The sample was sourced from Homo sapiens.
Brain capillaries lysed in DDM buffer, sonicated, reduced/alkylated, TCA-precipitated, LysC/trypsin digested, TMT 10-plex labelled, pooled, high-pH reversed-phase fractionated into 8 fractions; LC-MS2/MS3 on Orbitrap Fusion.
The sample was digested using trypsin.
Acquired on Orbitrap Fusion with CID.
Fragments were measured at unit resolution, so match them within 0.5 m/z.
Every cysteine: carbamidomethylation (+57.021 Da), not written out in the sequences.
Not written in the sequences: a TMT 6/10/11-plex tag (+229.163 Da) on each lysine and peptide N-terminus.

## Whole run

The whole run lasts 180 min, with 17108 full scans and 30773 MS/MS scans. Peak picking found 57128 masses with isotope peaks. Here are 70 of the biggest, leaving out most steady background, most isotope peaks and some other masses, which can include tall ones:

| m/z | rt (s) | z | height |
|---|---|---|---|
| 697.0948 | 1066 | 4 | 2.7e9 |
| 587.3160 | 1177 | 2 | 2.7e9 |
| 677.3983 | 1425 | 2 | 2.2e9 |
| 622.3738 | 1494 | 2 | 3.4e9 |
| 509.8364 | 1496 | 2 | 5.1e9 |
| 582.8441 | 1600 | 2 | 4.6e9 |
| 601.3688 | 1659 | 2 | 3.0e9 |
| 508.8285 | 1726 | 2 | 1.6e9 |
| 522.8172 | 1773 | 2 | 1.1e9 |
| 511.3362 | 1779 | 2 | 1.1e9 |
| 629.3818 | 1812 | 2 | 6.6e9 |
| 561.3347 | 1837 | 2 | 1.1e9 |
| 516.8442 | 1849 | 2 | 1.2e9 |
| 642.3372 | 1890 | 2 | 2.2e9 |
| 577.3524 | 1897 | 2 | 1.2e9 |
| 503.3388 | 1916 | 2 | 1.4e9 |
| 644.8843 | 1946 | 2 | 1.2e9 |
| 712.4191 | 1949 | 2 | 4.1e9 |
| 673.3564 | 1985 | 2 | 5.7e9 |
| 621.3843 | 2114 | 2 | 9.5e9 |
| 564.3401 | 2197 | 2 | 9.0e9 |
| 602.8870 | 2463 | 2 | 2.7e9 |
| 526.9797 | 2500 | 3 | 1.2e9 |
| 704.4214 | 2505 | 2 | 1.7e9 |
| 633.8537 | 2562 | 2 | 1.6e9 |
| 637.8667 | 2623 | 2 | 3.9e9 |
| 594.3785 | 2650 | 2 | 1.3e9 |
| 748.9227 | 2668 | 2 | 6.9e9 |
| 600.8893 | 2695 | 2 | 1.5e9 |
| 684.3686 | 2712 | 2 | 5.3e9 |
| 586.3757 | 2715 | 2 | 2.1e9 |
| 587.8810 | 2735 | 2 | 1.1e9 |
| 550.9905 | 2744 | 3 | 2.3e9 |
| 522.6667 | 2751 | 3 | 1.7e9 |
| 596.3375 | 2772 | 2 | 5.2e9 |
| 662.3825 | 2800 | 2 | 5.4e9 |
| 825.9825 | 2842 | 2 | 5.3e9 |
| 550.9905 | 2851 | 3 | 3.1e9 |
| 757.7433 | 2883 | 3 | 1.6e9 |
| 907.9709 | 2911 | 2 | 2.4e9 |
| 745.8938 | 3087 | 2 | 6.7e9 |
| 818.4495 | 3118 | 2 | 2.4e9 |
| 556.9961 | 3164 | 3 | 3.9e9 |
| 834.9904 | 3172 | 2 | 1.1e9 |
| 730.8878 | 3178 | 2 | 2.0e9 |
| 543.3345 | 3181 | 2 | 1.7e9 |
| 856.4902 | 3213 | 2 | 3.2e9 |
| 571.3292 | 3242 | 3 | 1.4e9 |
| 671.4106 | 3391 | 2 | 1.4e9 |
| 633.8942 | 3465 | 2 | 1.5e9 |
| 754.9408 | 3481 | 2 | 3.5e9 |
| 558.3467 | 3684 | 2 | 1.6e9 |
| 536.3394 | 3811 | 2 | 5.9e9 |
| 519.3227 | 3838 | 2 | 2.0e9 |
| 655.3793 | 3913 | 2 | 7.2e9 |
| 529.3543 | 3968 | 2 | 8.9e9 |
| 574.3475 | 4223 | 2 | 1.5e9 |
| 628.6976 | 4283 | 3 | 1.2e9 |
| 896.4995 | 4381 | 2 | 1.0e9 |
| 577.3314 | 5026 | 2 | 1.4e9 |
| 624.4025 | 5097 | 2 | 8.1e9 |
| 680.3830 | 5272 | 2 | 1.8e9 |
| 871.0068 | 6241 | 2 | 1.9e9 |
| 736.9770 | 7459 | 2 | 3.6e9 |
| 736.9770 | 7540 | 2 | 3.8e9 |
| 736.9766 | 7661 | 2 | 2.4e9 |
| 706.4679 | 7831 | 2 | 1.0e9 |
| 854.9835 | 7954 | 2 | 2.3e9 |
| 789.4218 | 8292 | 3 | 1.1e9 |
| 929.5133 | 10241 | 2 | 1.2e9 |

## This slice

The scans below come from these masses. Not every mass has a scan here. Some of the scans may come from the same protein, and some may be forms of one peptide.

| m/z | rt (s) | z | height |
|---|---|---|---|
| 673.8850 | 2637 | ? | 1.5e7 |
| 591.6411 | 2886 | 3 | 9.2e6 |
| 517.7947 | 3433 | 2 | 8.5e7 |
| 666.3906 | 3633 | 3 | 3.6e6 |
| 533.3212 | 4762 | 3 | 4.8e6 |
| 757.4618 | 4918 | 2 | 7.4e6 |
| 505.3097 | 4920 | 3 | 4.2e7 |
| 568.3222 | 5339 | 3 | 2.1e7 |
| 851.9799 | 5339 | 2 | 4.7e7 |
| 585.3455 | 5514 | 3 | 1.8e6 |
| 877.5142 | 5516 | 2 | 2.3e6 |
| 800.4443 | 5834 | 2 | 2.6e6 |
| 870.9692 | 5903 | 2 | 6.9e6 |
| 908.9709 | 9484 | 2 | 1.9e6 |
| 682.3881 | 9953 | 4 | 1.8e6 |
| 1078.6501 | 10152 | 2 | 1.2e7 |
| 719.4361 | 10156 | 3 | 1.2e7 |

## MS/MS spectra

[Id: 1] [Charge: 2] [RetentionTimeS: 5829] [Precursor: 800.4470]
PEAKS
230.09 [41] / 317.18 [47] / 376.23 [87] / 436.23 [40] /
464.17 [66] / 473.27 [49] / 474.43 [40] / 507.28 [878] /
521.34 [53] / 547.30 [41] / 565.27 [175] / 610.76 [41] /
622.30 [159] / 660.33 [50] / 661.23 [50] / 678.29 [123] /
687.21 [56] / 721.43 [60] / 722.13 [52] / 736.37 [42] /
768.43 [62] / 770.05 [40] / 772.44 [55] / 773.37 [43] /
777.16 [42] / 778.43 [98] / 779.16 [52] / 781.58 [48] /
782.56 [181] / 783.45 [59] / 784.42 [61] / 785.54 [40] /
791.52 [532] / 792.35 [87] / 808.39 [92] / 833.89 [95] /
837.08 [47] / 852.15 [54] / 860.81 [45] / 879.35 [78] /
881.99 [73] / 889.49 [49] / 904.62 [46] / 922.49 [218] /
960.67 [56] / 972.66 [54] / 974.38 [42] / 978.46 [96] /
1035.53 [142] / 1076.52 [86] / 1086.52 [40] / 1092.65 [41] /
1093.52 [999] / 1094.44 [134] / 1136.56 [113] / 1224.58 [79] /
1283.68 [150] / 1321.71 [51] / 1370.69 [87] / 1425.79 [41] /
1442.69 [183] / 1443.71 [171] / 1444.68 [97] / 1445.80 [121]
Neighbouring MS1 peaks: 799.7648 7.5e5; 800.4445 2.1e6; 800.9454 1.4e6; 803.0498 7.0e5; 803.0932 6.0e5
Proposed peptides:
#1 SFTINSVDMK (high, 99%)
Source protein: Platelet endothelial cell adhesion molecule (PECAM1, P16284)
Labelled peaks: 317.18 -> b1+, 376.23 -> y1+, 436.23 -> a2+, 464.17 -> b2+, 507.28 -> y2+, 547.30 -> b3-H2O+, 565.27 -> b3+, 622.30 -> y3+, 660.33 -> b4-H2O+, 678.29 -> b4+, 721.43 -> y4+, 791.52 -> parent-H2O++, 808.39 -> y5+, 879.35 -> b6+, 922.49 -> y6+, 978.46 -> b7+, 1035.53 -> y7+, 1076.52 -> b8-NH3+, 1093.52 -> b8+, 1094.44 -> b8+ isotope, 1136.56 -> y8+, 1224.58 -> b9+, 1283.68 -> y9+

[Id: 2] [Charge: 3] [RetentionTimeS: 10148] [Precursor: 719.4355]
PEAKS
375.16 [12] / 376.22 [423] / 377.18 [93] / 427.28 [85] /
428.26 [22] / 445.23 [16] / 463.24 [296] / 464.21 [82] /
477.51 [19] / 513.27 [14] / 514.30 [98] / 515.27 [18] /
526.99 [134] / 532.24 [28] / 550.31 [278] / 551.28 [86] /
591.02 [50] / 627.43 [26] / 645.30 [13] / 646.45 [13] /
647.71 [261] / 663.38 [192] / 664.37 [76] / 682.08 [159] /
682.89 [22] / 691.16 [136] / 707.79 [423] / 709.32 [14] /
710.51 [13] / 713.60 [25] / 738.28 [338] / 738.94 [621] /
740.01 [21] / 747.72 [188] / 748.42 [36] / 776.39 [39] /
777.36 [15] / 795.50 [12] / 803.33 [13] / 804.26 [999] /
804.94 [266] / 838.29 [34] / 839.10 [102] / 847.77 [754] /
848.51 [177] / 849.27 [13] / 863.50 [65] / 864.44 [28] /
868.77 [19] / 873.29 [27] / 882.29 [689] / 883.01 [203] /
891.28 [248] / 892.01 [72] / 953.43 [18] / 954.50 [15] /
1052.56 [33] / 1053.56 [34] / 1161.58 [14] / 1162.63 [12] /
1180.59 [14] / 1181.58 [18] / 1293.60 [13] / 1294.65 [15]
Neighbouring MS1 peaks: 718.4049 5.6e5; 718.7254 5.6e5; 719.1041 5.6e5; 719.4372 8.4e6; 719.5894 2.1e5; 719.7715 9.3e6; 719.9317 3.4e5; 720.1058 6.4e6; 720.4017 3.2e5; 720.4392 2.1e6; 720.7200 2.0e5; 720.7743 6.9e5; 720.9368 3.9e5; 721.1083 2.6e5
Proposed peptides:
#1 VIAPVDEVQISILSSK (fairly high, 90%)
Source protein: Platelet endothelial cell adhesion molecule (PECAM1, P16284)
Labelled peaks: 376.22 -> y1+, 377.18 -> y1+ isotope, 463.24 -> y2+, 464.21 -> y2+ isotope, 526.99 -> b8++, 532.24 -> y3-H2O+, 550.31 -> y3+, 551.28 -> y3+ isotope, 591.02 -> b9++, 647.71 -> b10++, 663.38 -> y4+, 664.37 -> y4+ isotope, 682.08 -> b11-H2O++, 691.16 -> b11++, 713.60 -> parent-H2O+++, 738.28 -> b12-H2O++, 747.72 -> b12++, 776.39 -> y5+, 777.36 -> y5+ isotope, 804.26 -> b13++, 847.77 -> b14++, 863.50 -> y6+, 864.44 -> y6+ isotope, 882.29 -> b15-H2O++, 891.28 -> b15++, 1052.56 -> b8+

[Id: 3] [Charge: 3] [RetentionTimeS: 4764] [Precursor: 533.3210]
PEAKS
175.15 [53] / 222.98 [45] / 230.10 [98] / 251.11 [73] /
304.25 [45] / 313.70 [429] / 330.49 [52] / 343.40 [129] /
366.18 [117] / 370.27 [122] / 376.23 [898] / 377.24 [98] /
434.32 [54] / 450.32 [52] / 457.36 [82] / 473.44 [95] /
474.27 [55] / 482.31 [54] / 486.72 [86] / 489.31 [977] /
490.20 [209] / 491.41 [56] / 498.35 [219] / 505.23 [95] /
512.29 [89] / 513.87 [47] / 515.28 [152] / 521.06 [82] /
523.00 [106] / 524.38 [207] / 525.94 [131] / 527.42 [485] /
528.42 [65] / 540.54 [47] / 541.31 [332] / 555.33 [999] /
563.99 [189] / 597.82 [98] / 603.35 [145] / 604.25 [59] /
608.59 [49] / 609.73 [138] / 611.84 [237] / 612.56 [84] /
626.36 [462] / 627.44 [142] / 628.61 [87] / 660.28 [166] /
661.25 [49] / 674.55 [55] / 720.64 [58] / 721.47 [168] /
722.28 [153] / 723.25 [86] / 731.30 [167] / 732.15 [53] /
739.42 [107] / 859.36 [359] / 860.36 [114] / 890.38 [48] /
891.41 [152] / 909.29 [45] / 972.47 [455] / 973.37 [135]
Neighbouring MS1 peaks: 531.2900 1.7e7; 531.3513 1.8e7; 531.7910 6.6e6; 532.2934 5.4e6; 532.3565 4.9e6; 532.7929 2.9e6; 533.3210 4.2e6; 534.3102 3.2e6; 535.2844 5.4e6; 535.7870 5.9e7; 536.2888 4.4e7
Proposed peptides:
#1 IMEGAQLHIK (high, 99%)
Source protein: Platelet endothelial cell adhesion molecule (PECAM1, P16284)
Labelled peaks: 313.70 -> y6+++ or y3++, 366.18 -> b5++, 370.27 -> y4++, 376.23 -> y1+, 377.24 -> y1+ isotope, 434.32 -> y5++, 474.27 -> b2+, 486.72 -> b7++, 489.31 -> y2+, 490.20 -> y2+ isotope, 498.35 -> y7++, 527.42 -> parent-H2O+++, 555.33 -> b8++, 611.84 -> b9++, 626.36 -> y3+, 627.44 -> y3+ isotope, 660.28 -> b4+, 661.25 -> b4+ isotope, 721.47 -> y4-H2O+, 731.30 -> b5+, 732.15 -> b5+ isotope, 739.42 -> y4+, 859.36 -> b6+, 860.36 -> b6+ isotope, 972.47 -> b7+, 973.37 -> b7+ isotope

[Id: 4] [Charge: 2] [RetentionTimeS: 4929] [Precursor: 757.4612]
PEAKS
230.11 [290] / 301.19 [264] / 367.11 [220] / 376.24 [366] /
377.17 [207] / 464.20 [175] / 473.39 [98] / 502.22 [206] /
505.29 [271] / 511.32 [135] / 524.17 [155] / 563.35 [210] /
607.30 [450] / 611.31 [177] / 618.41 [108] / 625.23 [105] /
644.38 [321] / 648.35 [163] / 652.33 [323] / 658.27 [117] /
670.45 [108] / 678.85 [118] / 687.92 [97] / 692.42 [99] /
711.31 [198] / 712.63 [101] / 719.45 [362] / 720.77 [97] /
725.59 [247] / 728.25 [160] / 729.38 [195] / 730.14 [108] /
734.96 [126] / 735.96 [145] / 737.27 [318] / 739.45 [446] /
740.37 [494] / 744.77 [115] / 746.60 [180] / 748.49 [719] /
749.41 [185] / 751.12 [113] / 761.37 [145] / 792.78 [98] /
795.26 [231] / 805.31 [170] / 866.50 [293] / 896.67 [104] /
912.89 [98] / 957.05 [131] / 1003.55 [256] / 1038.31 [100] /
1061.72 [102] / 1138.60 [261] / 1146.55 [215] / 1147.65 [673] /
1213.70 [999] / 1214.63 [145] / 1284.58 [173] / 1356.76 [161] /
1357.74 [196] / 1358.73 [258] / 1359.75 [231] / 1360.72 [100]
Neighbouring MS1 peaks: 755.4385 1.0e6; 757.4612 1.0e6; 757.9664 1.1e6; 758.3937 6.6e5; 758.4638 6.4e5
Proposed peptides:
#1 APIHFTIEK (high, 99%)
Source protein: Platelet endothelial cell adhesion molecule (PECAM1, P16284)
Labelled peaks: 301.19 -> b1+, 376.24 -> y1+, 502.22 -> y6++, 505.29 -> y2+, 511.32 -> b3+, 607.30 -> y8++, 618.41 -> y3+, 648.35 -> b4+, 719.45 -> y4+, 748.49 -> parent-H2O++, 866.50 -> y5+, 1003.55 -> y6+, 1138.60 -> b8+, 1213.70 -> y8+, 1214.63 -> y8+ isotope

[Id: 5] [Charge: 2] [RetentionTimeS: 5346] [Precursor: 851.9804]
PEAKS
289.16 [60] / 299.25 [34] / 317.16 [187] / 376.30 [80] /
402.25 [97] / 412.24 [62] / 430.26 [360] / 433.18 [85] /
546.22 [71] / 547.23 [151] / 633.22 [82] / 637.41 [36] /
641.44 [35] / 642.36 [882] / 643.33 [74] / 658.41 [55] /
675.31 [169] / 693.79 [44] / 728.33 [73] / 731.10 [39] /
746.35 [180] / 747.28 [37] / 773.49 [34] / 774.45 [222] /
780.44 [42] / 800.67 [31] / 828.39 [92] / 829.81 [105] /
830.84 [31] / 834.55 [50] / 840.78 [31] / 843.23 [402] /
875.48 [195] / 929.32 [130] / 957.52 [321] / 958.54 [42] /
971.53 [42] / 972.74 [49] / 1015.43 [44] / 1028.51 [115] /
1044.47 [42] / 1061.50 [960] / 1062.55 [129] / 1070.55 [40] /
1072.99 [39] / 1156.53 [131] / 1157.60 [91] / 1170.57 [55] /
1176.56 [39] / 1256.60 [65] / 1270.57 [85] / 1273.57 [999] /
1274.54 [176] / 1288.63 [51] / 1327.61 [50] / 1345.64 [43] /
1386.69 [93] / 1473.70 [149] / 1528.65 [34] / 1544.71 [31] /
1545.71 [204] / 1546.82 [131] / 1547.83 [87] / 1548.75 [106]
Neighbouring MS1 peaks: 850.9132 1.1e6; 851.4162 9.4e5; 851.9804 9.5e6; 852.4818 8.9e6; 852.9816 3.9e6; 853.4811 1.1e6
Proposed peptides:
#1 SLPDWTVQNGK (high, 99%)
Source protein: Platelet endothelial cell adhesion molecule (PECAM1, P16284)
Labelled peaks: 289.16 -> a1+, 317.16 -> b1+, 376.30 -> y1+, 402.25 -> a2+, 412.24 -> b2-H2O+, 430.26 -> b2+, 433.18 -> y2+, 547.23 -> y3+, 637.41 -> y9++, 642.36 -> b4+, 643.33 -> b4+ isotope, 658.41 -> y4-NH3+, 675.31 -> y4+, 693.79 -> y10++, 774.45 -> y5+, 828.39 -> b5+, 843.23 -> parent-H2O++, 875.48 -> y6+, 929.32 -> b6+, 1028.51 -> b7+, 1044.47 -> y7-NH3+, 1061.50 -> y7+, 1062.55 -> y7+ isotope, 1156.53 -> b8+, 1157.60 -> b8+ isotope, 1176.56 -> y8+, 1256.60 -> y9-NH3+, 1270.57 -> b9+, 1273.57 -> y9+, 1274.54 -> y9+ isotope, 1327.61 -> b10+, 1386.69 -> y10+

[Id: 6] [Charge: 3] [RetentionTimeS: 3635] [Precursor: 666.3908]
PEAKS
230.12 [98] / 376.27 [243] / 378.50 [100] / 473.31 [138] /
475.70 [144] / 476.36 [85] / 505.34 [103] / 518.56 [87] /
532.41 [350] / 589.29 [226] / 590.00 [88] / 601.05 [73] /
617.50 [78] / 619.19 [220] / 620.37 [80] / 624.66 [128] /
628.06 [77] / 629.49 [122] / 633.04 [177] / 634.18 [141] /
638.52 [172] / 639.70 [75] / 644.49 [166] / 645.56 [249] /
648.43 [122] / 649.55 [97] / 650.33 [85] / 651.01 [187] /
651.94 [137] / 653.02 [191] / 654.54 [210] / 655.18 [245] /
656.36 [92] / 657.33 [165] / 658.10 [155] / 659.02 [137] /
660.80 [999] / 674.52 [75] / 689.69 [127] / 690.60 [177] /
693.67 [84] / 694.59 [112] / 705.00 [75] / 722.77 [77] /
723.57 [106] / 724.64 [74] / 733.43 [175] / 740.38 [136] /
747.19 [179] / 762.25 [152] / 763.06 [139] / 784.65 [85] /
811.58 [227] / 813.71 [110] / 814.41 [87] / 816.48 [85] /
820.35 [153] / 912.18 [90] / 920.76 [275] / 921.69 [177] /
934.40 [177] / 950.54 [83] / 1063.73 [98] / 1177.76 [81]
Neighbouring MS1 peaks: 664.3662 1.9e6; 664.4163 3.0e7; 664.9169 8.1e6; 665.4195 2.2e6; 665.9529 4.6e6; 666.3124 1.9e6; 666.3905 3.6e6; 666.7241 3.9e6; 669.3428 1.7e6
Proposed peptides:
#1 SRPAVPLLNSNNEK (high, 99%)
Source protein: Platelet endothelial cell adhesion molecule (PECAM1, P16284)
Labelled peaks: 376.27 -> y1+, 473.31 -> b2+, 475.70 -> b7++, 505.34 -> y2+, 532.41 -> b8++, 589.29 -> b9++, 619.19 -> y3+, 620.37 -> y3+ isotope, 629.49 -> y9++, 633.04 -> b10++, 689.69 -> b11++, 733.43 -> y4+, 740.38 -> b5+, 747.19 -> b12++, 811.58 -> b13++, 820.35 -> y5+, 934.40 -> y6+, 950.54 -> b7+, 1063.73 -> b8+, 1177.76 -> b9+

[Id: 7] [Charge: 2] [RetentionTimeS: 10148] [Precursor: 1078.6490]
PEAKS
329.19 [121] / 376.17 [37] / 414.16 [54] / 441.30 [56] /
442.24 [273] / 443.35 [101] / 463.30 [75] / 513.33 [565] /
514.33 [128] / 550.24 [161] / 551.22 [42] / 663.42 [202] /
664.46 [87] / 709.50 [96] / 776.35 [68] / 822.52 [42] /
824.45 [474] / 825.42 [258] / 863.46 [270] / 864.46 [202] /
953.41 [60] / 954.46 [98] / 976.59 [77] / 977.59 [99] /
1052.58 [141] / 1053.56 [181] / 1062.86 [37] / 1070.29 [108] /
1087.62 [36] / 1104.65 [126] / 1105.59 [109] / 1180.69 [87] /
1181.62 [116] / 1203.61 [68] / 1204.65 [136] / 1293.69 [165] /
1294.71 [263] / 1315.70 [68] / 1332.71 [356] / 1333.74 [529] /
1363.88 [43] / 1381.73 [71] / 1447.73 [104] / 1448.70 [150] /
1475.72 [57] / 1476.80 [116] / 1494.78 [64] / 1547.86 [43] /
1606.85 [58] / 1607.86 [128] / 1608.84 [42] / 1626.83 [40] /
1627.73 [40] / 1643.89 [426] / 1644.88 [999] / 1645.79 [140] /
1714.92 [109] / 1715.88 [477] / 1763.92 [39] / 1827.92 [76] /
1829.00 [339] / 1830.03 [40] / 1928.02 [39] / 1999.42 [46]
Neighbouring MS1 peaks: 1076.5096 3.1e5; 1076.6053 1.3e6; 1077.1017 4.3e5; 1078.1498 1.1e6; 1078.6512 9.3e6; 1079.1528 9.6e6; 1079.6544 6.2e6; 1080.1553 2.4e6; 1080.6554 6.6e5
Same neutral mass as scan 2, in a different charge state and at about the same time. Recurring here: scan 2's b8+, y1+, y2+, y3+, y4+, y5+ and y6+.
Proposed peptides:
#1 VIAPVDEVQISILSSK (high, 99%)
Source protein: Platelet endothelial cell adhesion molecule (PECAM1, P16284)
Labelled peaks: 329.19 -> b1+, 376.17 -> y1+, 414.16 -> a2+, 442.24 -> b2+, 443.35 -> b2+ isotope, 463.30 -> y2+, 513.33 -> b3+, 514.33 -> b3+ isotope, 550.24 -> y3+, 551.22 -> y3+ isotope, 663.42 -> y4+, 664.46 -> y4+ isotope, 709.50 -> b5+, 776.35 -> y5+, 822.52 -> y13++, 824.45 -> b6+, 825.42 -> b6+ isotope, 863.46 -> y6+, 953.41 -> b7+, 976.59 -> y7+, 1052.58 -> b8+, 1087.62 -> y8-NH3+, 1104.65 -> y8+, 1105.59 -> y8+ isotope, 1180.69 -> b9+, 1203.61 -> y9+, 1293.69 -> b10+, 1315.70 -> y10-NH3+, 1332.71 -> y10+, 1447.73 -> y11+, 1475.72 -> b12-H2O+, 1476.80 -> b12-NH3+, 1606.85 -> b13+, 1626.83 -> y13-NH3+, 1627.73 -> y13-NH3+ isotope, 1643.89 -> y13+, 1714.92 -> y14+, 1763.92 -> b15-NH3+, 1827.92 -> y15+

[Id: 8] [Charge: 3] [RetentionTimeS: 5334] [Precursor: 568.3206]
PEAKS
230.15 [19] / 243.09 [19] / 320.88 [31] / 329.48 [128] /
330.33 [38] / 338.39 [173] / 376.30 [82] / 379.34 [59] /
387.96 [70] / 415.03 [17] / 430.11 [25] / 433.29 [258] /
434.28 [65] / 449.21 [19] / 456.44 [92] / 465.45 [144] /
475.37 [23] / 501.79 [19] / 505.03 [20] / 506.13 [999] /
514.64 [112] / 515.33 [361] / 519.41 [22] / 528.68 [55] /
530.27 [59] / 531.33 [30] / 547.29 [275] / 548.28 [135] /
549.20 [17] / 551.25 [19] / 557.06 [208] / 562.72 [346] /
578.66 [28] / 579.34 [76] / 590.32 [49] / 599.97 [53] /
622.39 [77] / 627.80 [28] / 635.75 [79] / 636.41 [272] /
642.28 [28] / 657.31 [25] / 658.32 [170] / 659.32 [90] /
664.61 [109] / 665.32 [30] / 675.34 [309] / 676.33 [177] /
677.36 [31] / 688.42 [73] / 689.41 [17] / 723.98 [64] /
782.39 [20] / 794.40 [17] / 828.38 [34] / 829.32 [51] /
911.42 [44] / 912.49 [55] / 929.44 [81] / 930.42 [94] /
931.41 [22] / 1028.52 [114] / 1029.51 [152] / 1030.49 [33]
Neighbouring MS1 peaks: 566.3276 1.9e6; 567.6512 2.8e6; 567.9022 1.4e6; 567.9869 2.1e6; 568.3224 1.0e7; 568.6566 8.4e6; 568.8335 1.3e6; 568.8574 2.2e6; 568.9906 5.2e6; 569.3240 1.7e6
The same neutral mass as scan 5, at another charge and at about the same time. Shared peaks include scan 5's b4+, b5+, b6+, b7+, y1+, y2+, y3+ and y4+.
Proposed peptides:
#1 SLPDWTVQNGK (high, 99%)
Source protein: Platelet endothelial cell adhesion molecule (PECAM1, P16284)
Labelled peaks: 338.39 -> y4++, 376.30 -> y1+, 433.29 -> y2+, 434.28 -> y2+ isotope, 456.44 -> b6-H2O++, 465.45 -> b6++, 514.64 -> b7++, 530.27 -> y3-NH3+, 547.29 -> y3+, 548.28 -> y3+ isotope, 635.75 -> b9++, 642.28 -> b4+, 657.31 -> y4-H2O+, 658.32 -> y4-NH3+, 659.32 -> y4-NH3+ isotope, 664.61 -> b10++, 675.34 -> y4+, 676.33 -> y4+ isotope, 828.38 -> b5+, 911.42 -> b6-H2O+, 929.44 -> b6+, 1028.52 -> b7+

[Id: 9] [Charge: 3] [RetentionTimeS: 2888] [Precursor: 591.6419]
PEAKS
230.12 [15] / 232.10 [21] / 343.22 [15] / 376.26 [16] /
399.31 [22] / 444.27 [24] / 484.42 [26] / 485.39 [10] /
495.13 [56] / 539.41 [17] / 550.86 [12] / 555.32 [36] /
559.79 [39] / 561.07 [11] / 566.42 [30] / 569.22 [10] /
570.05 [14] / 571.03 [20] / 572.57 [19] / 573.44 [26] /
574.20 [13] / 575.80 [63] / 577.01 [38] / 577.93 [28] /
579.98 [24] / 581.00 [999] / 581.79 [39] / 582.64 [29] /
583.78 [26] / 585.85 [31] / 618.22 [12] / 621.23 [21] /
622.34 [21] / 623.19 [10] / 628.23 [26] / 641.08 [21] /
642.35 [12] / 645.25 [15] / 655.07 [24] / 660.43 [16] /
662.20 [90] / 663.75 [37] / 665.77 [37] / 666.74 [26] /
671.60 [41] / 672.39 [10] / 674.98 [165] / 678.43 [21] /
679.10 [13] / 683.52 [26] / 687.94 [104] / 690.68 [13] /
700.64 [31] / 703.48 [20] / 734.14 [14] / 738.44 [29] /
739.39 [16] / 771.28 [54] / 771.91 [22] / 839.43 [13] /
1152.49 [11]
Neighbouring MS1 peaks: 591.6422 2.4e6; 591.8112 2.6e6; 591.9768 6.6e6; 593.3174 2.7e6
Proposed peptides:
#1 GSFTFQAALHHDGR (fairly high, 90%)
Source protein: Plexin domain-containing protein 1 (PLXDC1, Q8IUK5)
Labelled peaks: 232.10 -> y2+, 484.42 -> y4+, 485.39 -> y4+ isotope, 585.85 -> parent-H2O+++, 621.23 -> y5+, 700.64 -> y12++

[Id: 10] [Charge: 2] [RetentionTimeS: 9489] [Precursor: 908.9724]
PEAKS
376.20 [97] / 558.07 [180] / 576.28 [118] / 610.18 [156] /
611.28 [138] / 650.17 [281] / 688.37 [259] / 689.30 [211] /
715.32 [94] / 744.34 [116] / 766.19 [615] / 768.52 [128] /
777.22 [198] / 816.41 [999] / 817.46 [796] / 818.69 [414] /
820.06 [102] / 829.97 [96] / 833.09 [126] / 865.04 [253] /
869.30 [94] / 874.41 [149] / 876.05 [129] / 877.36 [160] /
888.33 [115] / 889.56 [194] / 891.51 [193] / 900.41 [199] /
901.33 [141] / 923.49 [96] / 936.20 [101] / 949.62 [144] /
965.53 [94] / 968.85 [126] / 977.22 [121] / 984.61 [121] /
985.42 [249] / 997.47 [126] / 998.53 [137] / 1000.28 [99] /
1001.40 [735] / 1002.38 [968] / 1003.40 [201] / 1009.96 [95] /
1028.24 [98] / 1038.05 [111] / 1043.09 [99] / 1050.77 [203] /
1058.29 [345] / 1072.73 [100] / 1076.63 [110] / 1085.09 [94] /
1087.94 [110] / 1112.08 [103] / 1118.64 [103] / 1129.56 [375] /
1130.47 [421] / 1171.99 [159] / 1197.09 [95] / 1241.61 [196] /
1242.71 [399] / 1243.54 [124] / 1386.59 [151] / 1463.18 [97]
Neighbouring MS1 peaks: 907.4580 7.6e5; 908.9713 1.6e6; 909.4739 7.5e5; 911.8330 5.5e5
Proposed peptides:
#1 TMLLQPAGSLGSYSY (medium, 65%)
Source protein: Prostaglandin-H2 D-isomerase (PTGDS, P41222), if the peptide is right
Labelled peaks: 576.28 -> y5+, 688.37 -> b4+, 689.30 -> y6+, 816.41 -> b5+, 984.61 -> b7+, 1001.40 -> y10+, 1129.56 -> y11+, 1241.61 -> b10+, 1242.71 -> y12+, 1243.54 -> y12+ isotope

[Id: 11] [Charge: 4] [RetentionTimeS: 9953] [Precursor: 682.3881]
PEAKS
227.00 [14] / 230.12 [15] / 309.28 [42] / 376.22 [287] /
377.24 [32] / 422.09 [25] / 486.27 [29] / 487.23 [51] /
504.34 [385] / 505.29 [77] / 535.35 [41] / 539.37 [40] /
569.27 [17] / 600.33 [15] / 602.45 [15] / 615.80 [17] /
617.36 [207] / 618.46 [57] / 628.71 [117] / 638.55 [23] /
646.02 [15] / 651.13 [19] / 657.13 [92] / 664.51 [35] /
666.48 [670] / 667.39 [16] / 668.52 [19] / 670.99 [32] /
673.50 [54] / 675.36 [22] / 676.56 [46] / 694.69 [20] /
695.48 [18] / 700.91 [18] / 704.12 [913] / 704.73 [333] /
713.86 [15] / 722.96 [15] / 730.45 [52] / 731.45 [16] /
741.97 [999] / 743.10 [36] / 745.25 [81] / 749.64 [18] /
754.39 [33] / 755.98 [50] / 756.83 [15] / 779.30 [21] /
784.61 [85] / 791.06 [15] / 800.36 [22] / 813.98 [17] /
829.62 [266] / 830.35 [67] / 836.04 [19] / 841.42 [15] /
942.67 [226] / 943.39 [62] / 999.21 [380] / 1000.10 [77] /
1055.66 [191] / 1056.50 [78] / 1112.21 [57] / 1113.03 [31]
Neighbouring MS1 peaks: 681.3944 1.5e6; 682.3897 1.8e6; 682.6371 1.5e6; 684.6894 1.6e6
Proposed peptides:
#1 CTIQVTHLAQEFPEIIIQK (high, 99%)
Source protein: Platelet endothelial cell adhesion molecule (PECAM1, P16284)
Labelled peaks: 309.28 -> y3++, 376.22 -> y1+, 377.24 -> y1+ isotope, 486.27 -> y2-H2O+, 504.34 -> y2+, 505.29 -> y2+ isotope, 617.36 -> y3+, 618.46 -> y3+ isotope, 673.50 -> y9++, 730.45 -> y4+, 731.45 -> y4+ isotope, 755.98 -> b11++, 829.62 -> y12++ or b12++, 942.67 -> b14++, 999.21 -> b15++, 1055.66 -> b16++, 1112.21 -> b17++

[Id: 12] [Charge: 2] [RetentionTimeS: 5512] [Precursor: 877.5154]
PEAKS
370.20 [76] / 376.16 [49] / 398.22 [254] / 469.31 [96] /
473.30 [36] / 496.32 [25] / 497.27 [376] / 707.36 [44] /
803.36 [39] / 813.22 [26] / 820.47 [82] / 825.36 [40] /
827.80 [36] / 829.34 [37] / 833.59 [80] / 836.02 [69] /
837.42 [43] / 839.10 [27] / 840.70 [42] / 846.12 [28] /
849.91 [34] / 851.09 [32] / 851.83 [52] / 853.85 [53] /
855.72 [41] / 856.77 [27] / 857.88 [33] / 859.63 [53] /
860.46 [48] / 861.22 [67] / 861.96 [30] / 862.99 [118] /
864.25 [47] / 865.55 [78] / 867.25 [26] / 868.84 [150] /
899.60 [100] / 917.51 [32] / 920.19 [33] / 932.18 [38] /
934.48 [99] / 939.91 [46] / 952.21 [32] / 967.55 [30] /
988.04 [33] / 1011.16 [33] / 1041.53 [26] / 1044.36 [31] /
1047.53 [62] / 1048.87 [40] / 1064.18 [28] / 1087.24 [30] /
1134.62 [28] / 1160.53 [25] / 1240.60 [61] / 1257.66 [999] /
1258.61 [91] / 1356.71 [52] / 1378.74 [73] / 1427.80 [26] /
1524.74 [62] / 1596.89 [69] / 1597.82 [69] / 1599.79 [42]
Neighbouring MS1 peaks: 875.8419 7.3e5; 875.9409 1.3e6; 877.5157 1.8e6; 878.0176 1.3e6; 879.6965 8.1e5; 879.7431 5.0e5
Relative to scan 6, this peptide measures about 243.13 Da lighter. The peaks in common include that scan's y1+ and y6+. Shifted by that mass: that scan's b5+ to 497.27 (b3+ here), b7+ to 707.36 (b5+ here).
Proposed peptides:
#1 PAVPLLNSNNEK (high, 99%)
Source protein: Platelet endothelial cell adhesion molecule (PECAM1, P16284)
Labelled peaks: 370.20 -> a2+, 376.16 -> y1+, 398.22 -> b2+, 469.31 -> a3+, 497.27 -> b3+, 707.36 -> b5+, 803.36 -> y5-NH3+, 820.47 -> b6+ or y5+, 934.48 -> y6+, 1047.53 -> y7+, 1160.53 -> y8+, 1240.60 -> y9-NH3+, 1257.66 -> y9+, 1258.61 -> y9+ isotope, 1356.71 -> y10+, 1378.74 -> b11+, 1427.80 -> y11+

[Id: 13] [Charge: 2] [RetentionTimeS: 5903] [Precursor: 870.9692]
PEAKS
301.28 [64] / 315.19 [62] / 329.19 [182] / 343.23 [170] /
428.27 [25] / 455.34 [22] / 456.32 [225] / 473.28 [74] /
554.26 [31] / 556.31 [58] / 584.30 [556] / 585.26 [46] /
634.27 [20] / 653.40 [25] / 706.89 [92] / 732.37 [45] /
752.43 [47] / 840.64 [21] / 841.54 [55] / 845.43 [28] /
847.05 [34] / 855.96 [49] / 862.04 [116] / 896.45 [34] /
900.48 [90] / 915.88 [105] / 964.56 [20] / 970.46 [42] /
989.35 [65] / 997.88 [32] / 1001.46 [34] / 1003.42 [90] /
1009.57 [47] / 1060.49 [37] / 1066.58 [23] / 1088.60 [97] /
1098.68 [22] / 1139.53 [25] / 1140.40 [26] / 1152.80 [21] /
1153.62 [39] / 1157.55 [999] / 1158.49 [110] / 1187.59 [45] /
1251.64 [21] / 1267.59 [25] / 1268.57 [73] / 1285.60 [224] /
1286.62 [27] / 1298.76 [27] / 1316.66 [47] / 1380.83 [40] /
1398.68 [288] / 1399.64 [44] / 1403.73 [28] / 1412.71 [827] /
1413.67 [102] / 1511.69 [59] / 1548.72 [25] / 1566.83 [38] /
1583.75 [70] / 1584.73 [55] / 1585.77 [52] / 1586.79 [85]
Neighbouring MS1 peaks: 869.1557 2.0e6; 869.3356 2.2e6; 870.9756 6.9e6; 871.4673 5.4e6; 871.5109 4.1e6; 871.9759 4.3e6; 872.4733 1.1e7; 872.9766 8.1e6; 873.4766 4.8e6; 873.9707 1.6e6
Proposed peptides:
#1 LLQPAGSLGSYSYR (fairly high, 90%)
Source protein: Prostaglandin-H2 D-isomerase (PTGDS, P41222)
Labelled peaks: 315.19 -> a1+, 343.23 -> b1+, 428.27 -> a2+, 456.32 -> b2+, 556.31 -> a3+, 584.30 -> b3+, 585.26 -> b3+ isotope, 653.40 -> a4+, 732.37 -> y6+, 752.43 -> b5+, 845.43 -> y7+, 862.04 -> parent-H2O++, 896.45 -> b7+, 1009.57 -> b8+, 1060.49 -> y10+, 1066.58 -> b9+, 1139.53 -> y11-H2O+, 1153.62 -> b10+, 1157.55 -> y11+, 1158.49 -> y11+ isotope, 1267.59 -> y12-H2O+, 1268.57 -> y12-NH3+, 1285.60 -> y12+, 1286.62 -> y12+ isotope, 1298.76 -> b11-H2O+, 1316.66 -> b11+, 1398.68 -> y13+, 1399.64 -> y13+ isotope, 1403.73 -> b12+, 1548.72 -> b13-H2O+, 1566.83 -> b13+

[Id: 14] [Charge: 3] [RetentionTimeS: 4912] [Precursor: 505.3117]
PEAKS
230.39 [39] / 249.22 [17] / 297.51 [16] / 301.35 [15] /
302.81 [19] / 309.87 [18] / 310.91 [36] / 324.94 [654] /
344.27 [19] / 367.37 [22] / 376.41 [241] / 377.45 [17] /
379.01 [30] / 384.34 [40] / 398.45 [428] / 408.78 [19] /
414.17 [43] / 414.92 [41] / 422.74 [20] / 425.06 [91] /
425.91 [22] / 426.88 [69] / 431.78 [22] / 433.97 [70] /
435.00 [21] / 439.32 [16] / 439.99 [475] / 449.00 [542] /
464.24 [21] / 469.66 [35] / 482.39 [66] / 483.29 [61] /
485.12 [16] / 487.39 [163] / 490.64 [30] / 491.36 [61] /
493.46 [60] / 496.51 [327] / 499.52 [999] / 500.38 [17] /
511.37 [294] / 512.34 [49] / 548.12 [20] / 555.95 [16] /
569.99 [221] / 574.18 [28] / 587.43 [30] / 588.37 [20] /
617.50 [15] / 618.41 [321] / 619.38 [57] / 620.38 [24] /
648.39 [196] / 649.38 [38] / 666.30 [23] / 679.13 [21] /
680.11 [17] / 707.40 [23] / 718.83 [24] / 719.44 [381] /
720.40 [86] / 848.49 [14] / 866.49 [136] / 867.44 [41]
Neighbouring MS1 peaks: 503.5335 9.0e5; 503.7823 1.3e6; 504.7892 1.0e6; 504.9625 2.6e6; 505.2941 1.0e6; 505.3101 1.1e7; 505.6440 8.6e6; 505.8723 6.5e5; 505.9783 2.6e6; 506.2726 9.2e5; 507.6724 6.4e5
Same neutral mass as scan 4, at another charge and at about the same time. Shared peaks include scan 4's b3+, b4+, y1+, y3+, y4+ and y5+.
Proposed peptides:
#1 APIHFTIEK (fairly high, 95%)
Source protein: Platelet endothelial cell adhesion molecule (PECAM1, P16284)
Labelled peaks: 324.94 -> b4++, 376.41 -> y1+, 377.45 -> y1+ isotope, 398.45 -> b5++, 425.06 -> y5-H2O++ or y5-NH3++, 433.97 -> y5++, 439.99 -> b6-H2O++, 449.00 -> b6++, 487.39 -> y2-H2O+, 496.51 -> b7-H2O++, 499.52 -> parent-H2O+++, 511.37 -> b3+, 512.34 -> b3+ isotope, 569.99 -> b8++, 618.41 -> y3+, 619.38 -> y3+ isotope, 648.39 -> b4+, 649.38 -> b4+ isotope, 719.44 -> y4+, 720.40 -> y4+ isotope, 866.49 -> y5+, 867.44 -> y5+ isotope

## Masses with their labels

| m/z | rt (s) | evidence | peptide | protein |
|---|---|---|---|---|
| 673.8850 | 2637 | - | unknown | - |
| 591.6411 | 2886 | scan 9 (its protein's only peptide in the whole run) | GSFTFQAALHHDGR | PLXDC1 (rests on one peptide) |
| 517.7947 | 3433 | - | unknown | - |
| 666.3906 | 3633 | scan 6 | SRPAVPLLNSNNEK | PECAM1 |
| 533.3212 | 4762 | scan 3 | IMEGAQLHIK | PECAM1 |
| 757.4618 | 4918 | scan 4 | APIHFTIEK | PECAM1 |
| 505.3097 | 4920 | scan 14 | APIHFTIEK | PECAM1 |
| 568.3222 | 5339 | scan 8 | SLPDWTVQNGK | PECAM1 |
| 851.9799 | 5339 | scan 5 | SLPDWTVQNGK | PECAM1 |
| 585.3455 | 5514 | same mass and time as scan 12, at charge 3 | PAVPLLNSNNEK | PECAM1 |
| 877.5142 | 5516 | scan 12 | PAVPLLNSNNEK | PECAM1 |
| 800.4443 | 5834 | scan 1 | SFTINSVDMK | PECAM1 |
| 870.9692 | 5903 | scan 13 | LLQPAGSLGSYSYR | PTGDS |
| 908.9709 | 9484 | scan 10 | TMLLQPAGSLGSYSY (uncertain) | PTGDS, if the peptide is right |
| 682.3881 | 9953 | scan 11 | CTIQVTHLAQEFPEIIIQK | PECAM1 |
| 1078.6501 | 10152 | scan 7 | VIAPVDEVQISILSSK | PECAM1 |
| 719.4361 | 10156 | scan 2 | VIAPVDEVQISILSSK | PECAM1 |

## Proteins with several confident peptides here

- Scans 1, 2, 3, 4, 5, 6, 7, 8, 11, 12 and 14: 8 peptides of Platelet endothelial cell adhesion molecule (PECAM1, P16284). These scans cover residues 31-51, 159-167, 246-274, 496-511 and 638-651 of its 738 residues.